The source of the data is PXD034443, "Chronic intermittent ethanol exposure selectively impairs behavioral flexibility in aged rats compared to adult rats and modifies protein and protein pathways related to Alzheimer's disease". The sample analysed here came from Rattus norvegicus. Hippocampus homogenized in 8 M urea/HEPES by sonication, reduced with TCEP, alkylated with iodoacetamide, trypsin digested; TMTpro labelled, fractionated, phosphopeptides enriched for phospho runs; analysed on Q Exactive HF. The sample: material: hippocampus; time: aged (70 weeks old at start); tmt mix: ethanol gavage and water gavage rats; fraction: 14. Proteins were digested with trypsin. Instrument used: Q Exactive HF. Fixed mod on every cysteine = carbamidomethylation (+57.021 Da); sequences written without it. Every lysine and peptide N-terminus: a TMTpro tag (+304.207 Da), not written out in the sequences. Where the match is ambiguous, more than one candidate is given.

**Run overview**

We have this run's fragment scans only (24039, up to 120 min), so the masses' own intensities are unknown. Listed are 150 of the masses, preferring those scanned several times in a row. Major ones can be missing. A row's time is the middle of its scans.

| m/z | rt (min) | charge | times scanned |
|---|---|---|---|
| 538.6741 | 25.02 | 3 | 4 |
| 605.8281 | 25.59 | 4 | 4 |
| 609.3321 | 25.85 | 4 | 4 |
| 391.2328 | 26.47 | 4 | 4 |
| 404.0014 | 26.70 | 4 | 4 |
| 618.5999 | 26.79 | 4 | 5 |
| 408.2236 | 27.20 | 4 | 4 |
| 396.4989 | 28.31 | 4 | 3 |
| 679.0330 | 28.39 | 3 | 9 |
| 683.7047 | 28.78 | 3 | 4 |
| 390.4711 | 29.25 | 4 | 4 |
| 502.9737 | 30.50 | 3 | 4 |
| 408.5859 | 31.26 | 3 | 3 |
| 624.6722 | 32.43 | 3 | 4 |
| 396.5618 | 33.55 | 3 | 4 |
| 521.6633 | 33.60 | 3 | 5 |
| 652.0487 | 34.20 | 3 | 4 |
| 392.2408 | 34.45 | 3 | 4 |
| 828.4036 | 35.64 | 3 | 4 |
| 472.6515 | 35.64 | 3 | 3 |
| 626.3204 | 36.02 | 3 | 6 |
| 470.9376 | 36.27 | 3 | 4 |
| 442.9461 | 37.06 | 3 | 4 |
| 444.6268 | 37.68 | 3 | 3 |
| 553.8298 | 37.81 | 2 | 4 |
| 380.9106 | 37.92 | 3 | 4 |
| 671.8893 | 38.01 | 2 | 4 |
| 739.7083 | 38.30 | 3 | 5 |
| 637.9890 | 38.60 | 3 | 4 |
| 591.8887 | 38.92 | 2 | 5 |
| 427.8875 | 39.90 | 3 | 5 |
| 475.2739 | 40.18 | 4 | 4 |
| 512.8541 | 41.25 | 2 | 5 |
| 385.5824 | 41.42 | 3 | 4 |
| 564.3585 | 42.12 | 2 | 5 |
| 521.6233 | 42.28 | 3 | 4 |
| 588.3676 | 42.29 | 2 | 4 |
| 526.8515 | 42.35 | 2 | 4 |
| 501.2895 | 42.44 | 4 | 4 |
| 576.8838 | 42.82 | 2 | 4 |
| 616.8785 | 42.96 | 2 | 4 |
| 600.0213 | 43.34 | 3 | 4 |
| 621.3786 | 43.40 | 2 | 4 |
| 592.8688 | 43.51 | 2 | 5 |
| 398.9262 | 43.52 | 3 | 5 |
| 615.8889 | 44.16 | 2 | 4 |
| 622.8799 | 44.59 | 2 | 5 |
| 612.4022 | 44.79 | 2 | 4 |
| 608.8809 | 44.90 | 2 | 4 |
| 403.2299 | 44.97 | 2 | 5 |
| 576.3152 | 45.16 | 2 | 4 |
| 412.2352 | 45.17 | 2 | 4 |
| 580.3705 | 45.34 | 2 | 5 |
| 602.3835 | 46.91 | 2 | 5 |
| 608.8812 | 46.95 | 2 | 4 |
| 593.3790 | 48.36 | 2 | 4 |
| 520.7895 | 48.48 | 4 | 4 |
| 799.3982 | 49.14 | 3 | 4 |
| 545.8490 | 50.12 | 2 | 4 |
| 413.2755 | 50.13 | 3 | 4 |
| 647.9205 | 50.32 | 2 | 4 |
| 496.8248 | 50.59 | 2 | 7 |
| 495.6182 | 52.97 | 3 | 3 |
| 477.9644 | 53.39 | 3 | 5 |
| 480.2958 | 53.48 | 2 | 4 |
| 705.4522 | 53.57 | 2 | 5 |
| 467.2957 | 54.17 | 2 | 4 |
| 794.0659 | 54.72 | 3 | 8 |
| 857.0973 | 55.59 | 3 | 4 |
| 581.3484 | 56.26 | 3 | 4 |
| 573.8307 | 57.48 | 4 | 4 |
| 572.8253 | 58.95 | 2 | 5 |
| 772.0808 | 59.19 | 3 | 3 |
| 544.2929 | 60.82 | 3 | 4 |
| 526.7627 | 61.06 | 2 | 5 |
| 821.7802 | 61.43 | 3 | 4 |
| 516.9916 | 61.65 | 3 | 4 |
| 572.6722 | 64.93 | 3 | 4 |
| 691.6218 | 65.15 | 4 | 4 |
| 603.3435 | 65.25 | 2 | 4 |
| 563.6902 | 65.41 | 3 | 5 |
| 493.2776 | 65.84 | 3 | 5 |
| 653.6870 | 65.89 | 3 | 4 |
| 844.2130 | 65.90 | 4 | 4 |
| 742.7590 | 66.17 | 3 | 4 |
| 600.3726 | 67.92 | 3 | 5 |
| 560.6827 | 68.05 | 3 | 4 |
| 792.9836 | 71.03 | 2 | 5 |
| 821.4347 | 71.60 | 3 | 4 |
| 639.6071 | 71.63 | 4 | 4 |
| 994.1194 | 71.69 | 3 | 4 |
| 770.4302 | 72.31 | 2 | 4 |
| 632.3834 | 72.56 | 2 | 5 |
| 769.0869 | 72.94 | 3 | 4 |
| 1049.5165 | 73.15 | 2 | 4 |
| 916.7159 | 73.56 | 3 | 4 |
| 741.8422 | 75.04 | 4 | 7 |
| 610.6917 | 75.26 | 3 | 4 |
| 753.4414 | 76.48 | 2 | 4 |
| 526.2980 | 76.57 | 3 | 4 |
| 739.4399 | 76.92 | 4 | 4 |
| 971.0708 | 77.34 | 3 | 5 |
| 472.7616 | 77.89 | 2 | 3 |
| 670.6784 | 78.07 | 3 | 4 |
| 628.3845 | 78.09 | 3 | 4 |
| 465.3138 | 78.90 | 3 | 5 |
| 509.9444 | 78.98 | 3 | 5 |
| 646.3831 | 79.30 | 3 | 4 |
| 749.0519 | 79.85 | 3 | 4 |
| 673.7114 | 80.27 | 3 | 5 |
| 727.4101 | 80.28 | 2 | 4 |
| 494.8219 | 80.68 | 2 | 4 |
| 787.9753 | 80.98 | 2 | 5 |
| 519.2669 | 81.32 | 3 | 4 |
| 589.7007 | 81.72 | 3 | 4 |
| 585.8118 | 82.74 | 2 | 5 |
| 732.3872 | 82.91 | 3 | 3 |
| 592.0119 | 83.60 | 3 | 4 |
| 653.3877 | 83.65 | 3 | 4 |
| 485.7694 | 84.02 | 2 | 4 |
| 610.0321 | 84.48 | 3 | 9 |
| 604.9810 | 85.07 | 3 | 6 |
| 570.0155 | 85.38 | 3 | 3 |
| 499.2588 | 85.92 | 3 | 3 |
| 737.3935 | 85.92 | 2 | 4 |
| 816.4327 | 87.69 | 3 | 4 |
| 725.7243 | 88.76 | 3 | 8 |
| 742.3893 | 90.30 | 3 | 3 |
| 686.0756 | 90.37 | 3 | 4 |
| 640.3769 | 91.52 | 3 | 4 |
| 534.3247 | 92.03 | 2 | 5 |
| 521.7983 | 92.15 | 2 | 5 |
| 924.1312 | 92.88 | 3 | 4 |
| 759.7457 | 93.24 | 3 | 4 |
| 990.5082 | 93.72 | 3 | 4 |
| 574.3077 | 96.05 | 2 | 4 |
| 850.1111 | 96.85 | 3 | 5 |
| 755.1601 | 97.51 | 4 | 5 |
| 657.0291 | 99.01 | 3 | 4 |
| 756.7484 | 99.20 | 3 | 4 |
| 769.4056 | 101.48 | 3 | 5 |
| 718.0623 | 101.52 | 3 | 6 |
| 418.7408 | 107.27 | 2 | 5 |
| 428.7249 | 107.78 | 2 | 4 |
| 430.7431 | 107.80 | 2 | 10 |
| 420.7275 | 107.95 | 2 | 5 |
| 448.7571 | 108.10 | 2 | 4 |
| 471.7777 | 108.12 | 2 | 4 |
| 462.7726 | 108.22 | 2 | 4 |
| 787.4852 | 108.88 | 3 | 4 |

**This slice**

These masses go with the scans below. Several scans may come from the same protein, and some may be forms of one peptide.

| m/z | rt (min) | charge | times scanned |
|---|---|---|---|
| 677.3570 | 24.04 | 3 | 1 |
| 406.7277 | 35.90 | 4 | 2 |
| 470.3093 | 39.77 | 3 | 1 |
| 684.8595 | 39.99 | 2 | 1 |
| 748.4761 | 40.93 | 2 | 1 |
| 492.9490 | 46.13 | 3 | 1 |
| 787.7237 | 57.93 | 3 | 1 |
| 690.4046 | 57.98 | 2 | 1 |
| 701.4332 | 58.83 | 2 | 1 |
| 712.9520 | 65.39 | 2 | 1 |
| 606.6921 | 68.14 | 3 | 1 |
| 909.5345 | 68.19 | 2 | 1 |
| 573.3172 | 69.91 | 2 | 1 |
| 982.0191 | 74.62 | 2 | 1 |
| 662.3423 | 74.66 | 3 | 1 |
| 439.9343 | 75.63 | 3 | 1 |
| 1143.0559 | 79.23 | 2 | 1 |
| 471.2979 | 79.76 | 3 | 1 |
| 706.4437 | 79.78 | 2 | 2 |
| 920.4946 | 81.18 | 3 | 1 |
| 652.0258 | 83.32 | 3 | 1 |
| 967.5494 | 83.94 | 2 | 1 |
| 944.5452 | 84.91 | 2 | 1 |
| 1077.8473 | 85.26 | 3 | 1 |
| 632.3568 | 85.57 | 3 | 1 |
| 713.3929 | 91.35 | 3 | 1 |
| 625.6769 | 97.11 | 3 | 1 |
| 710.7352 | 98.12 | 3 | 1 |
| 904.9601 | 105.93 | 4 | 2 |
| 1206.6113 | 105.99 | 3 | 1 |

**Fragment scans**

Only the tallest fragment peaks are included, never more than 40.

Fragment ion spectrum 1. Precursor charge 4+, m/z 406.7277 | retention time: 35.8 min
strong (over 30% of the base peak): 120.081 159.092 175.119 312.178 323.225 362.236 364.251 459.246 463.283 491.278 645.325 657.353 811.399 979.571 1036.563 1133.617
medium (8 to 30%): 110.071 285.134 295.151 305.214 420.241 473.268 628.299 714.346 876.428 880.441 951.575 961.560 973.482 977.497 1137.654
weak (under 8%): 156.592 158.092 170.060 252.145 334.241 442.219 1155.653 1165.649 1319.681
Interpreted peaks:
* 175.119 = y1
* 1036.563 = y11
* 1133.617 = y12
* 362.236 = b1
* 491.278 = b2
* 158.092 = y1-NH3
* 473.268 = b2-H2O
* 334.241 = a1
* 463.283 = a2
* 305.214 = intact tag
Rank 1: GEPGSRGPVGPPGR
Posterior probability: 0.55
Not ruled out: DKANM(ox)QHR (confidence 0.10); something else (confidence 0.35)
More than one peptide fits the precursor and some of the fragments.

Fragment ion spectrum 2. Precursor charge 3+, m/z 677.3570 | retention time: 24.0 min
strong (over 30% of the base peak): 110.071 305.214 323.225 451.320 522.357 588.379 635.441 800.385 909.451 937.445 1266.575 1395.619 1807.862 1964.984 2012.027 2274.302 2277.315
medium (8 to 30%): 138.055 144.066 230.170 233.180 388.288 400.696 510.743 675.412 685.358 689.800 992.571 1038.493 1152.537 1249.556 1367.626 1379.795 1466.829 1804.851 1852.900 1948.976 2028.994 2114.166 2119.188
Interpreted peaks:
* 451.320 = y1
* 522.357 = y2
* 635.441 = y3
* 992.571 = y6
* 685.358 = b3
* 800.385 = b4
* 400.696 = b4^2
* 937.445 = b5
* 1038.493 = b6
* 1152.537 = b7
* 1266.575 = b8
* 1395.619 = b9
* 510.743 = b6-H2O^2
* 1249.556 = b8-NH3
* 689.800 = b9-NH3^2
* 909.451 = a5
* 1367.626 = a9
* 110.071 = H immonium
* 305.214 = intact tag
Rank 1: HNEDHTNNELAK
Posterior probability: 0.99

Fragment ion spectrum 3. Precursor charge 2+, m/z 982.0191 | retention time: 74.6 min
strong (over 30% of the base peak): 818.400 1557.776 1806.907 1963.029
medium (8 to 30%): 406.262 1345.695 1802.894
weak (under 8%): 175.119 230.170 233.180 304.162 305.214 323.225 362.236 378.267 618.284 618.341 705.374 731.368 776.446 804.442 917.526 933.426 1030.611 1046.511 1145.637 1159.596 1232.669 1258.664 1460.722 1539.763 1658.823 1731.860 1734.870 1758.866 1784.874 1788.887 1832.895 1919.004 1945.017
Interpreted peaks:
* 175.119 = y1
* 304.162 = y2
* 618.284 = y5
* 731.368 = y6
* 818.400 = y7
* 933.426 = y8
* 1046.511 = y9
* 1159.596 = y10
* 1258.664 = y11
* 1345.695 = y12
* 1460.722 = y13
* 1557.776 = y14
* 406.262 = b1
* 618.341 = b3
* 705.374 = b4
* 804.442 = b5
* 917.526 = b6
* 1030.611 = b7
* 1145.637 = b8
* 1232.669 = b9
* 1539.763 = y14-H2O
* 378.267 = a1
* 776.446 = a5
* 1963.029 = precursor
* 305.214 = intact tag
Rank 1: TPDSVIIDSLGQEER
Posterior probability: 0.99

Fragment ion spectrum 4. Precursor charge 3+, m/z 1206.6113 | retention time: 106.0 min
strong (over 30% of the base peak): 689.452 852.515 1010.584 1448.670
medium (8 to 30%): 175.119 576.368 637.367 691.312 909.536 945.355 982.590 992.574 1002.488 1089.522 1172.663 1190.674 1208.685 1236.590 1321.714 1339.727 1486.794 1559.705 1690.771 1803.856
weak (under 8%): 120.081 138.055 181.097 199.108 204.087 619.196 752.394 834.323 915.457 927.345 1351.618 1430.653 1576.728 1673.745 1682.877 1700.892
Interpreted peaks:
* 175.119 = y1
* 637.367 = y5
* 752.394 = y6
* 915.457 = y7
* 1002.488 = y8
* 1089.522 = y9
* 1236.590 = y10
* 1351.618 = y11
* 1448.670 = y12
* 1576.728 = y13
* 1690.771 = y14
* 1803.856 = y15
* 576.368 = b3
* 689.452 = b4
* 852.515 = b5
* 909.536 = b6
* 1010.584 = b7
* 1208.685 = b9
* 1339.727 = b10
* 1486.794 = b11
* 1700.892 = b13
* 1430.653 = y12-H2O
* 1559.705 = y13-NH3
* 1673.745 = y14-NH3
* 992.574 = b7-H2O
* 1190.674 = b9-H2O
* 1321.714 = b10-H2O
* 1682.877 = b13-H2O
* 982.590 = a7
* 181.097 = int. TP-H2O
* 199.108 = int. TP
* 691.312 = int. PTMFVD
* 120.081 = F immonium
Rank 1: GTLLYGTPTMFVDILNQPDFSSYDFTTIR via the M+1 peak
Posterior probability: 0.99

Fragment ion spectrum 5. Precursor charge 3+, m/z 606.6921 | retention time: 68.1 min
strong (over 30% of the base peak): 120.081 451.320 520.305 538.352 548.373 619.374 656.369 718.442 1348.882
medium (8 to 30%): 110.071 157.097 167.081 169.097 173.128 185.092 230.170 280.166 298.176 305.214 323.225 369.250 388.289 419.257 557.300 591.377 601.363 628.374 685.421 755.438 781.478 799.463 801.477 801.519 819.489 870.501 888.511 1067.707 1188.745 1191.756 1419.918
Interpreted peaks:
* 451.320 = y1
* 538.352 = y2
* 685.421 = y3
* 799.463 = y4
* 419.257 = b1
* 520.305 = b2
* 619.374 = b3
* 718.442 = b4
* 819.489 = b5
* 601.363 = b3-H2O
* 801.477 = b5-H2O
* 888.511 = b6-H2O
* 591.377 = a3
* 120.081 = F immonium
* 305.214 = intact tag
Rank 1: NTVVTSINFSK
Posterior probability: 0.99

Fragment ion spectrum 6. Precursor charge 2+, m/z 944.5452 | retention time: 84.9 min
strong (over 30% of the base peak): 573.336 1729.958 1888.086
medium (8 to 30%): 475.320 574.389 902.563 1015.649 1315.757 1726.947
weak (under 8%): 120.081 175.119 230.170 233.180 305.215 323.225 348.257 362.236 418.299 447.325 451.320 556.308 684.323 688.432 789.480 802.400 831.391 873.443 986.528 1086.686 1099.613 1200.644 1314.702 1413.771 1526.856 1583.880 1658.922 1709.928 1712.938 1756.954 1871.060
Interpreted peaks:
* 175.119 = y1
* 573.336 = y5
* 802.400 = y7
* 873.443 = y8
* 986.528 = y9
* 1099.613 = y10
* 1314.702 = y12
* 1413.771 = y13
* 1526.856 = y14
* 362.236 = b1
* 475.320 = b2
* 574.389 = b3
* 688.432 = b4
* 789.480 = b5
* 902.563 = b6
* 1015.649 = b7
* 1086.686 = b8
* 1315.757 = b10
* 556.308 = y5-NH3
* 447.325 = a2
* 1888.086 = precursor
* 305.215 = intact tag
Rank 1: GLVNTLLANDPTSLR
Posterior probability: 0.99

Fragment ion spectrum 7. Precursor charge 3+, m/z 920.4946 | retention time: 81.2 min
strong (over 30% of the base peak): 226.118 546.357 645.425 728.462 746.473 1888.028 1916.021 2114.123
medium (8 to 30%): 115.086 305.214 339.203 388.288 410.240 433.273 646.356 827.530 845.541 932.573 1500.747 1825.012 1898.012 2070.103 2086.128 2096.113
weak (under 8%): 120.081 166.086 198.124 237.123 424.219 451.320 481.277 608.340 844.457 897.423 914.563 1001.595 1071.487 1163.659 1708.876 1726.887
Interpreted peaks:
* 166.086 = y1
* 237.123 = y2
* 646.356 = y6
* 844.457 = y8
* 433.273 = b2
* 546.357 = b3
* 645.425 = b4
* 746.473 = b5
* 845.541 = b6
* 932.573 = b7
* 1163.659 = b10
* 1916.021 = b13
* 2114.123 = b15
* 728.462 = b5-H2O
* 827.530 = b6-H2O
* 914.563 = b7-H2O
* 1001.595 = b8-H2O
* 1898.012 = b13-H2O
* 2096.113 = b15-H2O
* 1888.028 = a13
* 2086.128 = a15
* 198.124 = int. PQ-CO
* 226.118 = int. PQ
* 339.203 = int. PQL
* 410.240 = int. PQLA
* 424.219 = int. PTPQ
* 481.277 = int. PQLAA
* 608.340 = int. PTPQLA
* 120.081 = F immonium
* 305.214 = intact tag
Rank 1: GAIVTVSSGSCCKPTPQLAAF
Posterior probability: 0.99

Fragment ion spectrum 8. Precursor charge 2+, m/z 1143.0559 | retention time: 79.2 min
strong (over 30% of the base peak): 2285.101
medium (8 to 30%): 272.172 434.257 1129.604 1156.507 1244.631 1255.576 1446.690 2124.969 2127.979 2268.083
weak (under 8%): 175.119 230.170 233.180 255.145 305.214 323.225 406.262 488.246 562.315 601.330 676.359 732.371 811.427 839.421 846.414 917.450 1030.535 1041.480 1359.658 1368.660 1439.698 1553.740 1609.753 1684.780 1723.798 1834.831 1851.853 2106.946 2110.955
Interpreted peaks:
* 175.119 = y1
* 272.172 = y2
* 488.246 = y4
* 601.330 = y5
* 732.371 = y6
* 846.414 = y7
* 917.450 = y8
* 1030.535 = y9
* 1129.604 = y10
* 1244.631 = y11
* 1359.658 = y12
* 1446.690 = y13
* 1609.753 = y14
* 1723.798 = y15
* 1851.853 = y16
* 434.257 = b1
* 562.315 = b2
* 676.359 = b3
* 839.421 = b4
* 1041.480 = b6
* 1156.507 = b7
* 1255.576 = b8
* 1368.660 = b9
* 1439.698 = b10
* 1553.740 = b11
* 1684.780 = b12
* 255.145 = y2-NH3
* 1834.831 = y16-NH3
* 406.262 = a1
* 811.427 = a4
* 2285.101 = precursor
* 305.214 = intact tag
Rank 1: EQNYSDDVLANMISEPR
Posterior probability: 0.99

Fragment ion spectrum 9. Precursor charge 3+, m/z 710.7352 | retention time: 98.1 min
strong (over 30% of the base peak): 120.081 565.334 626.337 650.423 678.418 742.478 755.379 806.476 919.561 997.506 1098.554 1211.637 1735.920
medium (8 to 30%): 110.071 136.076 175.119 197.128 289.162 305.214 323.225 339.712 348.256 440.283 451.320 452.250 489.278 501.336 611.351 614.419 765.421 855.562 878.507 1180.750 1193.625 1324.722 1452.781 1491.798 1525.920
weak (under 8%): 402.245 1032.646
Interpreted peaks:
* 175.119 = y1
* 402.245 = y4
* 489.278 = y5
* 626.337 = y6
* 755.379 = y7
* 997.506 = y9
* 1098.554 = y10
* 1211.637 = y11
* 1324.722 = y12
* 1452.781 = y13
* 452.250 = b1
* 565.334 = b2
* 678.418 = b3
* 806.476 = b4
* 919.561 = b5
* 1032.646 = b6
* 1193.625 = y11-H2O
* 501.336 = b2-CH4SO
* 614.419 = b3-CH4SO
* 742.478 = b4-CH4SO
* 855.562 = b5-CH4SO
* 650.423 = a3
* 110.071 = H immonium
* 305.214 = intact tag
Rank 1: M(ox)LIQILTELEHSGIGR
Posterior probability: 0.99

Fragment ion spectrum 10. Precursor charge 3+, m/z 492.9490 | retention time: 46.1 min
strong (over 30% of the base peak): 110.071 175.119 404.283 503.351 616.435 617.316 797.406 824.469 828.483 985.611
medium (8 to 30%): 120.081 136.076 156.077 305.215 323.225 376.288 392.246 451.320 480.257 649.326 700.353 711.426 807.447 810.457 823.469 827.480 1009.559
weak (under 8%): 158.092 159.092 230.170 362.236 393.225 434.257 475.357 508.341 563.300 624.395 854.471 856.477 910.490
Interpreted peaks:
* 175.119 = y1
* 393.225 = y3
* 480.257 = y4
* 617.316 = y5
* 404.283 = b1
* 503.351 = b2
* 616.435 = b3
* 158.092 = y1-NH3
* 700.353 = y6-CH4SO
* 797.406 = y7-CH4SO
* 910.490 = y8-CH4SO
* 1009.559 = y9-CH4SO
* 376.288 = a1
* 475.357 = a2
* 110.071 = H immonium
* 120.081 = F immonium
* 305.215 = intact tag
Rank 1: VVLPM(ox)HSFAR
Posterior probability: 0.99

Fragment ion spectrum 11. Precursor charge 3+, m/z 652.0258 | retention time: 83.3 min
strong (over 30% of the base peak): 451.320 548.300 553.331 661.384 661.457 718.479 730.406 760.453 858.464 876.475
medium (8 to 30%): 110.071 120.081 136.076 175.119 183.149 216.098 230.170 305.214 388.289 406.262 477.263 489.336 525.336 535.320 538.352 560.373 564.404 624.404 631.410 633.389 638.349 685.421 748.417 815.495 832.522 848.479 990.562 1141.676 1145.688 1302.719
Interpreted peaks:
* 451.320 = y1
* 538.352 = y2
* 685.421 = y3
* 848.479 = y4
* 489.336 = b2
* 560.373 = b3
* 631.410 = b4
* 760.453 = b5
* 120.081 = F immonium
* 136.076 = Y immonium
* 305.214 = intact tag
Rank 1: ALAAEMTNYFSK
Posterior probability: 0.99

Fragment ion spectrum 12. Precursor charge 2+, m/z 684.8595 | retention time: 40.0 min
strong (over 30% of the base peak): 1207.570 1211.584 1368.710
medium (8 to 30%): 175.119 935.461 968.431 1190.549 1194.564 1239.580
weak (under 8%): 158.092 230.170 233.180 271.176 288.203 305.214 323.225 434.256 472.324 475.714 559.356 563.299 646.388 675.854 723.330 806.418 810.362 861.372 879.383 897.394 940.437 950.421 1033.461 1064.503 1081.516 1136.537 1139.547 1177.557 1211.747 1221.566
Interpreted peaks:
* 175.119 = y1
* 288.203 = y2
* 472.324 = y4
* 559.356 = y5
* 646.388 = y6
* 806.418 = y7
* 935.461 = y8
* 434.256 = b1
* 563.299 = b2
* 723.330 = b3
* 810.362 = b4
* 897.394 = b5
* 968.431 = b6
* 1081.516 = b7
* 158.092 = y1-NH3
* 271.176 = y2-NH3
* 879.383 = b5-H2O
* 950.421 = b6-H2O
* 940.437 = a6
* 675.854 = precursor-H2O^2
* 1368.710 = precursor
* 305.214 = intact tag
Rank 1: EECSSALLR
Posterior probability: 0.99

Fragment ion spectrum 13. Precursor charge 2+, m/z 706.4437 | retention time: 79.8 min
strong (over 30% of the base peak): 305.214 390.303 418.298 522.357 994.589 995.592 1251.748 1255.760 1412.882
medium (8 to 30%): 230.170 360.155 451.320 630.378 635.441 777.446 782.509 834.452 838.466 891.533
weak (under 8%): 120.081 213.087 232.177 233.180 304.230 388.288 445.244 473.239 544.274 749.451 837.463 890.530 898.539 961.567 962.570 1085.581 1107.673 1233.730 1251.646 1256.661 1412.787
Interpreted peaks:
* 451.320 = y1
* 522.357 = y2
* 635.441 = y3
* 782.509 = y4
* 994.589 = y6
* 418.298 = b1
* 630.378 = b3
* 777.446 = b4
* 890.530 = b5
* 961.567 = b6
* 390.303 = a1
* 749.451 = a4
* 213.087 = int. PD
* 360.155 = int. PDF
* 473.239 = int. PDFI
* 544.274 = int. PDFIA
* 120.081 = F immonium
* 305.214 = intact tag
Rank 1: LPDFIAK
Posterior probability: 0.80
Not ruled out: LPDFLAK (confidence 0.15)
Mass alone cannot separate the I and L versions.

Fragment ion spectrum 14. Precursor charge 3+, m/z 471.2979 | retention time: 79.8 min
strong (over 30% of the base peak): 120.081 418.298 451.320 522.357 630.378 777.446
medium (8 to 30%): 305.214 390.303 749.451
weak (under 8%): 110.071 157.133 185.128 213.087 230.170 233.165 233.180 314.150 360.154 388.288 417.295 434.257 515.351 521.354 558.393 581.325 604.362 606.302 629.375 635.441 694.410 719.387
Interpreted peaks:
* 451.320 = y1
* 522.357 = y2
* 635.441 = y3
* 418.298 = b1
* 515.351 = b2
* 630.378 = b3
* 777.446 = b4
* 390.303 = a1
* 749.451 = a4
* 157.133 = int. IA-CO
* 185.128 = int. IA
* 213.087 = int. PD
* 360.154 = int. PDF
* 120.081 = F immonium
* 305.214 = intact tag
Rank 1: LPDFIAK
Posterior probability: 0.80
Not ruled out: LPDFLAK (confidence 0.15)
Mass alone cannot separate the I and L versions.

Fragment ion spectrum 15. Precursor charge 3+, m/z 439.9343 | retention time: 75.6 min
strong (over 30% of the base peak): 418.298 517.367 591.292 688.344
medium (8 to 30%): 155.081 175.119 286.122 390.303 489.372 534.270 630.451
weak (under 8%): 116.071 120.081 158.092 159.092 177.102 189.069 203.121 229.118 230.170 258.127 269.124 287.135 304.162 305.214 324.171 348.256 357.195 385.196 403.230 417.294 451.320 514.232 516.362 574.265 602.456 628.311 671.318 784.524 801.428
Interpreted peaks:
* 175.119 = y1
* 304.162 = y2
* 403.230 = y3
* 534.270 = y4
* 591.292 = y5
* 688.344 = y6
* 801.428 = y7
* 418.298 = b1
* 517.367 = b2
* 630.451 = b3
* 784.524 = b5
* 158.092 = y1-NH3
* 287.135 = y2-NH3
* 574.265 = y5-NH3
* 671.318 = y6-NH3
* 390.303 = a1
* 489.372 = a2
* 602.456 = a3
* 155.081 = int. PG
* 189.069 = int. GM
* 229.118 = int. VE
* 286.122 = int. PGM
* 514.232 = int. PGMVE
* 305.214 = intact tag
Rank 1: LVLPGMVER
Posterior probability: 0.50
Not ruled out: IVLPGMVER (confidence 0.50)
Mass alone cannot separate the I and L versions.

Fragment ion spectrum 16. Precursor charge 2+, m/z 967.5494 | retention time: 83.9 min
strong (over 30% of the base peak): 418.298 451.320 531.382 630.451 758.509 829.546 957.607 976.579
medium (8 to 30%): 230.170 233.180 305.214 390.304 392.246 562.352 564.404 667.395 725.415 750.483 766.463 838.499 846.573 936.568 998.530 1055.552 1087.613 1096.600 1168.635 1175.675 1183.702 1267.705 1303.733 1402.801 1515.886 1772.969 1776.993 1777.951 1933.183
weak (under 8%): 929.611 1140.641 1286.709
Interpreted peaks:
* 451.320 = y1
* 667.395 = y3
* 766.463 = y4
* 936.568 = y6
* 1096.600 = y7
* 392.246 = b1
* 562.352 = b3
* 725.415 = b4
* 838.499 = b5
* 998.530 = b6
* 1055.552 = b7
* 1168.635 = b8
* 1267.705 = b9
* 1140.641 = a8
* 305.214 = intact tag
Rank 1: SLGYLCGLVSEK
Posterior probability: 0.99
Probable second peptide in the scan: IIVQAQPEWLK, 2+, precursor 967.09. Ions: b2 531.382, y2 564.404, b3 630.451, y3 750.483, b4 758.509, b5 829.546, b6 957.607, y5 976.579, y7 1175.675, b8 1183.702, y8 1303.733, y9 1402.801, y10 1515.886

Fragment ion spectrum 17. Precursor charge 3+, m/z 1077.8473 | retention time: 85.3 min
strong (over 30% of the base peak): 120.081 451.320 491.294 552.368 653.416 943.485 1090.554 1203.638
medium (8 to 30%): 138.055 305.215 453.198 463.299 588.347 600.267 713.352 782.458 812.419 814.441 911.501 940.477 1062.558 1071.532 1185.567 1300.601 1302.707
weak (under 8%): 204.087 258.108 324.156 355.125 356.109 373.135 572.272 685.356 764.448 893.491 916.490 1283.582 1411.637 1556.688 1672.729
Interpreted peaks:
* 451.320 = y1
* 552.368 = y2
* 653.416 = y3
* 782.458 = y4
* 911.501 = y5
* 1071.532 = y6
* 1185.567 = y7
* 1300.601 = y8
* 1672.729 = y11
* 491.294 = b1
* 588.347 = b2
* 814.441 = b4
* 943.485 = b5
* 1090.554 = b6
* 1203.638 = b7
* 1302.707 = b8
* 764.448 = y4-H2O
* 893.491 = y5-H2O
* 1283.582 = y8-NH3
* 1411.637 = y9-NH3
* 463.299 = a1
* 1062.558 = a6
* 258.108 = int. QE
* 324.156 = int. PPE
* 355.125 = int. QED-H2O
* 373.135 = int. QED
* 453.198 = int. PPEE
* 600.267 = int. PPEEF
* 713.352 = int. PPEEFL
* 120.081 = F immonium
* 305.215 = intact tag
Rank 1: WPPEEFLVQEDEQDNCEETTK
Posterior probability: 0.99

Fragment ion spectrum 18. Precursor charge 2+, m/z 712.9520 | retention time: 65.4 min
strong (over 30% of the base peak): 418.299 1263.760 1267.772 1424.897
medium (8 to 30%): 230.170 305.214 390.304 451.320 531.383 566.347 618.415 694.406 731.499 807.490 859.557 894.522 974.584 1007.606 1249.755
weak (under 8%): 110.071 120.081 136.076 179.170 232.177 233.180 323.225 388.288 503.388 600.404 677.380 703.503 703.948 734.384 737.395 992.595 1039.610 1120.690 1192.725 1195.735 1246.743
Interpreted peaks:
* 451.320 = y1
* 566.347 = y2
* 694.406 = y3
* 807.490 = y4
* 894.522 = y5
* 1007.606 = y6
* 418.299 = b1
* 531.383 = b2
* 618.415 = b3
* 731.499 = b4
* 859.557 = b5
* 974.584 = b6
* 677.380 = y3-NH3
* 600.404 = b3-H2O
* 390.304 = a1
* 503.388 = a2
* 703.503 = a4
* 703.948 = precursor-H2O^2
* 1424.897 = precursor
* 305.214 = intact tag
Rank 1: LISIQDK
Posterior probability: 0.99

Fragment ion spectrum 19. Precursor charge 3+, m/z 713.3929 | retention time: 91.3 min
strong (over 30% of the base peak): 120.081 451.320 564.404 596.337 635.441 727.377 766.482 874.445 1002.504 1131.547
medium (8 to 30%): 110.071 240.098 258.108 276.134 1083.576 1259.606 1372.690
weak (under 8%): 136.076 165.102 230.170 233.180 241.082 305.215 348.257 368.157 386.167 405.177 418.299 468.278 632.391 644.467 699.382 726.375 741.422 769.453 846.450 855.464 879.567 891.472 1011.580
Interpreted peaks:
* 451.320 = y1
* 564.404 = y2
* 635.441 = y3
* 766.482 = y4
* 879.567 = y5
* 468.278 = b1
* 596.337 = b3
* 727.377 = b4
* 874.445 = b5
* 1002.504 = b6
* 1131.547 = b7
* 1259.606 = b8
* 1372.690 = b9
* 699.382 = a4
* 846.450 = a5
* 240.098 = int. QE-H2O
* 258.108 = int. QE
* 276.134 = int. FQ
* 368.157 = int. QEQ-H2O
* 386.167 = int. QEQ
* 405.177 = int. FQE
* 120.081 = F immonium
* 136.076 = Y immonium
* 305.215 = intact tag
Rank 1: YGAMFQEQLMALK
Posterior probability: 0.99

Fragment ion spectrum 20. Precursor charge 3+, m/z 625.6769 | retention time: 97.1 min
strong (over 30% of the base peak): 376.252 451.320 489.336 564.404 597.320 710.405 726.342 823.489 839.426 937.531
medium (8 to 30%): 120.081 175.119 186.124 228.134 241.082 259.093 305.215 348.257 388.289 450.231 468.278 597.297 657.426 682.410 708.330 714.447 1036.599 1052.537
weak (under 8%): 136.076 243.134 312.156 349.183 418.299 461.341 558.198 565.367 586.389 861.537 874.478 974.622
Interpreted peaks:
* 175.119 = y1
* 349.183 = y3
* 450.231 = y4
* 597.297 = y5
* 726.342 = y6
* 839.426 = y7
* 1052.537 = y9
* 468.278 = b1
* 597.320 = b2
* 710.405 = b3
* 823.489 = b4
* 937.531 = b5
* 1036.599 = b6
* 708.330 = y6-H2O
* 682.410 = a3
* 228.134 = int. LN
* 243.134 = int. EL
* 120.081 = F immonium
* 136.076 = Y immonium
* 305.215 = intact tag
Rank 1: YELLNVLEFTSSR
Posterior probability: 0.99

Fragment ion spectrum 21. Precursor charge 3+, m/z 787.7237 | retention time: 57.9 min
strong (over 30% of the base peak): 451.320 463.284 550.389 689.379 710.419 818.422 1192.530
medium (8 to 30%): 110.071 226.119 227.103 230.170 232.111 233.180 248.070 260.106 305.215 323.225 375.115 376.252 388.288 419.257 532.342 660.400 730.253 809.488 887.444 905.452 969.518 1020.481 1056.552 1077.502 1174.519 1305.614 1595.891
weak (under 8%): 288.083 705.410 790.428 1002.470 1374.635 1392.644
Interpreted peaks:
* 451.320 = y1
* 550.389 = y2
* 710.419 = y3
* 809.488 = y4
* 969.518 = y5
* 1056.552 = y6
* 376.252 = b1
* 463.284 = b2
* 689.379 = b4
* 818.422 = b5
* 905.452 = b6
* 1020.481 = b7
* 1077.502 = b8
* 1192.530 = b9
* 1305.614 = b10
* 1392.644 = b11
* 887.444 = b6-H2O
* 1002.470 = b7-H2O
* 1174.519 = b9-H2O
* 1374.635 = b11-H2O
* 532.342 = a3
* 790.428 = a5
* 227.103 = int. PE
* 232.111 = int. CV-CO
* 248.070 = int. SC
* 260.106 = int. CV
* 288.083 = int. DGD
* 375.115 = int. SDGD
* 305.215 = intact tag
Rank 1: ASPEESDGDLSCVCVK
Posterior probability: 0.99

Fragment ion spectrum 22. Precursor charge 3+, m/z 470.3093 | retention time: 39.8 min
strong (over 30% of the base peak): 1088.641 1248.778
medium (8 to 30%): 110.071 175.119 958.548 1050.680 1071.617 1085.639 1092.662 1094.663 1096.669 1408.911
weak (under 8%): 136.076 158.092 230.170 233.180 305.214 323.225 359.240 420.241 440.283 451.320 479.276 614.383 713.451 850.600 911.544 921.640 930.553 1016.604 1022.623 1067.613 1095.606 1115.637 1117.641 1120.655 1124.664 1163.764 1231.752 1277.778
Interpreted peaks:
* 175.119 = y1
* 359.240 = y3
* 850.600 = b2
* 921.640 = b3
* 1050.680 = b4
* 1163.764 = b5
* 158.092 = y1-NH3
* 1408.911 = precursor
* 305.214 = intact tag
Rank 1: LKAEIAR
Posterior probability: 0.80
Not ruled out: LKAELAR (confidence 0.10)
Mass alone cannot separate the I and L versions.

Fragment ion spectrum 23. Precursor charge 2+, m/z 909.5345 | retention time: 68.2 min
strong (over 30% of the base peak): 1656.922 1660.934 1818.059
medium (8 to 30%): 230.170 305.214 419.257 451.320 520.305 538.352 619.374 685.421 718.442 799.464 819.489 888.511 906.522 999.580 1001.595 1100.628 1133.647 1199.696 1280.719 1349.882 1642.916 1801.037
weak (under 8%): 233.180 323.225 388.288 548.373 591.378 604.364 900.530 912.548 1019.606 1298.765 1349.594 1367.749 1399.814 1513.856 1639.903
Same neutral mass as scan 5, at another charge and at about the same time. The peaks in common include scan 5's b2, b3, b4, b5, y1, y2, y3 and y4.
Interpreted peaks:
* 451.320 = y1
* 538.352 = y2
* 685.421 = y3
* 799.464 = y4
* 912.548 = y5
* 999.580 = y6
* 1100.628 = y7
* 1199.696 = y8
* 1298.765 = y9
* 1399.814 = y10
* 419.257 = b1
* 520.305 = b2
* 619.374 = b3
* 718.442 = b4
* 819.489 = b5
* 906.522 = b6
* 1019.606 = b7
* 1133.647 = b8
* 1280.719 = b9
* 1367.749 = b10
* 888.511 = b6-H2O
* 1001.595 = b7-H2O
* 591.378 = a3
* 900.530 = precursor-H2O^2
* 1818.059 = precursor
* 305.214 = intact tag
Rank 1: NTVVTSINFSK
Posterior probability: 0.99

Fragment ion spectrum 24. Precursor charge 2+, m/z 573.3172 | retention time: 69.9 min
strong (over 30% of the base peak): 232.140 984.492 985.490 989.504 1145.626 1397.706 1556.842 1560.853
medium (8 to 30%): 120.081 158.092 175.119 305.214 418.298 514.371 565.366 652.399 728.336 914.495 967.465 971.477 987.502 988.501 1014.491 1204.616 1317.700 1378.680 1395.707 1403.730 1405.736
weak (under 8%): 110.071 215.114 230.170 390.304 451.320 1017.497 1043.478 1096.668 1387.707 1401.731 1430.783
Interpreted peaks:
* 175.119 = y1
* 232.140 = y2
* 728.336 = y6
* 418.298 = b1
* 565.366 = b2
* 652.399 = b3
* 914.495 = b5
* 158.092 = y1-NH3
* 215.114 = y2-NH3
* 390.304 = a1
* 1145.626 = precursor
* 120.081 = F immonium
* 305.214 = intact tag
Rank 1: IFSFDGR
Posterior probability: 0.99

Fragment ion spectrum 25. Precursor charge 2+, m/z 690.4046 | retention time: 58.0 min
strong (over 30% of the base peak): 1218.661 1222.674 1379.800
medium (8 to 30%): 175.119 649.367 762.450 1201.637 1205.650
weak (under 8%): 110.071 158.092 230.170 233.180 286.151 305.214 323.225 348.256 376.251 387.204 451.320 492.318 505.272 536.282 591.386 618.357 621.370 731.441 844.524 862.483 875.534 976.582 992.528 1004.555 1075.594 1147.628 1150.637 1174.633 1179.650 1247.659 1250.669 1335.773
Interpreted peaks:
* 175.119 = y1
* 505.272 = y4
* 618.357 = y5
* 731.441 = y6
* 844.524 = y7
* 1004.555 = y8
* 376.251 = b1
* 536.282 = b2
* 649.367 = b3
* 762.450 = b4
* 875.534 = b5
* 976.582 = b6
* 158.092 = y1-NH3
* 286.151 = y2-NH3
* 348.256 = a1
* 621.370 = a3
* 1379.800 = precursor
* 305.214 = intact tag
Rank 1: ACLILTTQR
Posterior probability: 0.99

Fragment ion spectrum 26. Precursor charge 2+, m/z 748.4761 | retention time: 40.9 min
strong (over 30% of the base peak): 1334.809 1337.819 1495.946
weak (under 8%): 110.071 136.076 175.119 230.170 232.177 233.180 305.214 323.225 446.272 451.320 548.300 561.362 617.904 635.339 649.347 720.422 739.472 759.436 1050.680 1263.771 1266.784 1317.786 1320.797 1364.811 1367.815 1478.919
Interpreted peaks:
* 175.119 = y1
* 446.272 = y4
* 759.436 = y7
* 1050.680 = b4
* 561.362 = b5^2
* 617.904 = b6^2
* 739.472 = precursor-H2O^2
* 1495.946 = precursor
* 305.214 = intact tag
Rank 1: KALEAISR
Posterior probability: 0.90

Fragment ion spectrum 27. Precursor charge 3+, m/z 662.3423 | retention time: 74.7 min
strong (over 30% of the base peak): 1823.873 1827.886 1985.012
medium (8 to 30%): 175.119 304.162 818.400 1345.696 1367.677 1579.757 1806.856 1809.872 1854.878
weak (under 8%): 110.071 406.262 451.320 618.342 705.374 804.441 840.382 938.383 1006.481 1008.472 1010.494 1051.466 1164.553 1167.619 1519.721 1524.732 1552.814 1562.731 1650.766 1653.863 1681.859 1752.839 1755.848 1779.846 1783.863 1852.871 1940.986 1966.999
Compared with scan 3, the neutral mass is about 21.98 Da heavier. Shared peaks include that scan's b1, b3, b4, b5, y1, y2 and y7. Moved by the same mass: scan 3's b8 to 1167.619, y12 to 1367.677, y14 to 1579.757.
Interpreted peaks:
* 175.119 = y1
* 304.162 = y2
* 818.400 = y7
* 1367.677 = y12
* 1579.757 = y14
* 406.262 = b1
* 618.342 = b3
* 705.374 = b4
* 804.441 = b5
* 1167.619 = b8
* 1552.814 = b12
* 1681.859 = b13
* 938.383 = y8-NH3
* 1051.466 = y9-NH3
* 1164.553 = y10-NH3
* 1562.731 = y14-NH3
* 1653.863 = a13
* 1985.012 = precursor
Rank 1: TPDSVIIDSLGQEER with a sodium ion in place of a proton (+21.982 Da) (unlocalised)
Posterior probability: 0.90

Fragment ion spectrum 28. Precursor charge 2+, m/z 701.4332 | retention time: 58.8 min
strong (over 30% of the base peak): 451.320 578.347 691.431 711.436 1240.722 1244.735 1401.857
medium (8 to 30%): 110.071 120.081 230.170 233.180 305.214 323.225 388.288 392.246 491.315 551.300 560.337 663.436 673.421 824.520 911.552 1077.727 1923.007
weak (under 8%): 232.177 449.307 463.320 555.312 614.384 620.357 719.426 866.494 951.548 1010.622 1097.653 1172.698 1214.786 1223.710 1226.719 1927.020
Interpreted peaks:
* 451.320 = y1
* 614.384 = y2
* 711.436 = y3
* 824.520 = y4
* 911.552 = y5
* 1010.622 = y6
* 392.246 = b1
* 491.315 = b2
* 578.347 = b3
* 691.431 = b4
* 951.548 = b6
* 560.337 = b3-H2O
* 673.421 = b4-H2O
* 463.320 = a2
* 663.436 = a4
* 1401.857 = precursor
* 305.214 = intact tag
Rank 1: SVSLPYK
Posterior probability: 0.99

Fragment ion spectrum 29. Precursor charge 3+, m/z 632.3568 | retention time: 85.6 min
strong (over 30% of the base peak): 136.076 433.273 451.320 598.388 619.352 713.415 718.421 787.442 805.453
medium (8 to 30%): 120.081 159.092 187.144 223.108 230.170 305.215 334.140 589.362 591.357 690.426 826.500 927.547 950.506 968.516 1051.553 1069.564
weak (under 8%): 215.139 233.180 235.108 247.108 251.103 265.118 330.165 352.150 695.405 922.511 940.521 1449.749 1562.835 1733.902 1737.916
Interpreted peaks:
* 451.320 = y1
* 598.388 = y2
* 713.415 = y3
* 826.500 = y4
* 927.547 = y5
* 433.273 = b1
* 619.352 = b2
* 718.421 = b3
* 805.453 = b4
* 968.516 = b5
* 1069.564 = b6
* 695.405 = y3-H2O
* 787.442 = b4-H2O
* 950.506 = b5-H2O
* 1051.553 = b6-H2O
* 591.357 = a2
* 690.426 = a3
* 940.521 = a5
* 187.144 = int. TI-CO
* 215.139 = int. TI
* 223.108 = int. SY-CO
* 247.108 = int. YT-H2O
* 251.103 = int. SY
* 265.118 = int. YT
* 330.165 = int. TID
* 334.140 = int. SYT-H2O
* 352.150 = int. SYT
* 120.081 = F immonium
* 136.076 = Y immonium
* 159.092 = W immonium
* 305.215 = intact tag
Rank 1: QWVSYTIDFK
Posterior probability: 0.99

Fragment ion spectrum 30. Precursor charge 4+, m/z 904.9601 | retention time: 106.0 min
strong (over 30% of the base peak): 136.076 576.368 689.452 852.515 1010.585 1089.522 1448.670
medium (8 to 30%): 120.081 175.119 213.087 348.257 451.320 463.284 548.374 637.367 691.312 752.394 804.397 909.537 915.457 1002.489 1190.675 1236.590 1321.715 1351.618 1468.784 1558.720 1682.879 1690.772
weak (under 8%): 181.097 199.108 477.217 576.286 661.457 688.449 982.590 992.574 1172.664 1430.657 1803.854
Interpreted peaks:
* 175.119 = y1
* 637.367 = y5
* 752.394 = y6
* 915.457 = y7
* 1002.489 = y8
* 1089.522 = y9
* 1236.590 = y10
* 1351.618 = y11
* 1448.670 = y12
* 1690.772 = y14
* 1803.854 = y15
* 463.284 = b2
* 576.368 = b3
* 689.452 = b4
* 852.515 = b5
* 909.537 = b6
* 1010.585 = b7
* 1430.657 = y12-H2O
* 1558.720 = y13-H2O
* 992.574 = b7-H2O
* 1190.675 = b9-H2O
* 1321.715 = b10-H2O
* 1468.784 = b11-H2O
* 1682.879 = b13-H2O
* 548.374 = a3
* 661.457 = a4
* 982.590 = a7
* 181.097 = int. TP-H2O
* 199.108 = int. TP
* 213.087 = int. PD
* 477.217 = int. PTMF
* 576.286 = int. PTMFV
* 691.312 = int. PTMFVD
* 120.081 = F immonium
* 136.076 = Y immonium
Rank 1: GTLLYGTPTMFVDILNQPDFSSYDFTTIR
Posterior probability: 0.99

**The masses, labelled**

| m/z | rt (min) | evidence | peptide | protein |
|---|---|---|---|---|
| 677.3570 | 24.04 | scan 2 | HNEDHTNNELAK | Ascc3 |
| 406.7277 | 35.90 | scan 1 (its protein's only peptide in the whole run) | GEPGSRGPVGPPGR (uncertain) | Col5a2, if the peptide is right (rests on one peptide) |
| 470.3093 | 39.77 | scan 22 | LKAEIAR (I or L uncertain) | Tpr |
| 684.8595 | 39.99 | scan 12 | EECSSALLR | Trappc10 |
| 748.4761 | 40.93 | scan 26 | KALEAISR | Acsf2 |
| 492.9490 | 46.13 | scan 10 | VVLPM(ox)HSFAR | Trappc10 |
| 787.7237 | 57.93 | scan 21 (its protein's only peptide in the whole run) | ASPEESDGDLSCVCVK | Pf4 (rests on one peptide) |
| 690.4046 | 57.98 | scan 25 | ACLILTTQR | Mtor |
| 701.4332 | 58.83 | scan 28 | SVSLPYK | Cntnap4 |
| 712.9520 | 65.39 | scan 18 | LISIQDK | Cntnap4 |
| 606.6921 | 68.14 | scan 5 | NTVVTSINFSK | Lrrc40 |
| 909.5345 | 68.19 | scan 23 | NTVVTSINFSK | Lrrc40 |
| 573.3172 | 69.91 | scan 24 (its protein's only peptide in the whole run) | IFSFDGR | Col18a1 (rests on one peptide) |
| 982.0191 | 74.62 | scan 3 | TPDSVIIDSLGQEER | Atp8a1 |
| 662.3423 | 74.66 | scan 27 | TPDSVIIDSLGQEER, carrying a sodium ion in place of a proton (+21.982 Da) at an undetermined site | Atp8a1 |
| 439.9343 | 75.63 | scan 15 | LVLPGMVER (I or L uncertain) | Hsdl1 (or a close relative) |
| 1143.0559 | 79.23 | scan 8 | EQNYSDDVLANMISEPR | App |
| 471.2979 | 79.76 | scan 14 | LPDFIAK (I or L uncertain) | Sort1 (or a close relative) |
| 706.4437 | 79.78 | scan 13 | LPDFIAK (I or L uncertain) | Sort1 (or a close relative) |
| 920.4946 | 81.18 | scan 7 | GAIVTVSSGSCCKPTPQLAAF | Hsdl1 |
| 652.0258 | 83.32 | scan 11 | ALAAEMTNYFSK | Ascc3 |
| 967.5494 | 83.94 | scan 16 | SLGYLCGLVSEK | Trappc10 |
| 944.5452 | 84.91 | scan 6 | GLVNTLLANDPTSLR | Mtor |
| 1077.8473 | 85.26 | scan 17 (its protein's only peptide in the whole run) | WPPEEFLVQEDEQDNCEETTK | Lbh (rests on one peptide) |
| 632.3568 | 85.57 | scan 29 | QWVSYTIDFK | Sort1 |
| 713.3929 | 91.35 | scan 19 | YGAMFQEQLMALK | Numa1 |
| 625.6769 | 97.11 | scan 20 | YELLNVLEFTSSR | Atp8a1 |
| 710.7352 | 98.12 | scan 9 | M(ox)LIQILTELEHSGIGR | Mtor |
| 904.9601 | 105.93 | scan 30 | GTLLYGTPTMFVDILNQPDFSSYDFTTIR | Acsf2 |
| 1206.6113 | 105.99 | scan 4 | GTLLYGTPTMFVDILNQPDFSSYDFTTIR via the M+1 peak | Acsf2 |

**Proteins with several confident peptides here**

- Scans 2 and 11: 2 peptides of Activating signal cointegrator 1 complex subunit 3 (Ascc3, F1LPQ2). These scans cover residues 542-553 and 1862-1873 of its 2197 residues.
- Scans 3, 20 and 27: 2 peptides of Phospholipid-transporting ATPase (Atp8a1, A6JDA0). These scans cover residues 511-538 of its 1088 residues.
- Scans 4, 26 and 30: 2 peptides of Medium-chain acyl-CoA ligase ACSF2, mitochondrial (Acsf2, Q499N5). These scans cover residues 340-347 and 350-378 of its 615 residues.
- Scans 6, 9 and 25: 3 peptides of Serine/threonine-protein kinase mTOR (Mtor, P42346). These scans cover residues 215-223, 733-748 and 2203-2217 of its 2549 residues.
- Scans 7 and 15: 2 peptides of Inactive hydroxysteroid dehydrogenase-like protein 1 (Hsdl1, Q4V8B7). These scans cover residues 187-195 and 198-218 of its 330 residues. 1 of the peptides could also come from a close relative.
- Scans 10, 12 and 16: 3 peptides of Trafficking protein particle complex subunit 10 (Trappc10, F1MAQ4). These scans cover residues 398-409, 578-587 and 847-855 of its 1259 residues.
- Scans 13, 14 and 29: 2 peptides of Sortilin (Sort1, O54861). These scans cover residues 87-93 and 594-603 of its 825 residues. 1 of the peptides could also come from a close relative.
- Scans 18 and 28: 2 peptides of Contactin associated protein family member 4 (Cntnap4, A0ABK0L7V6). These scans cover residues 357-363 and 554-560 of its 1395 residues.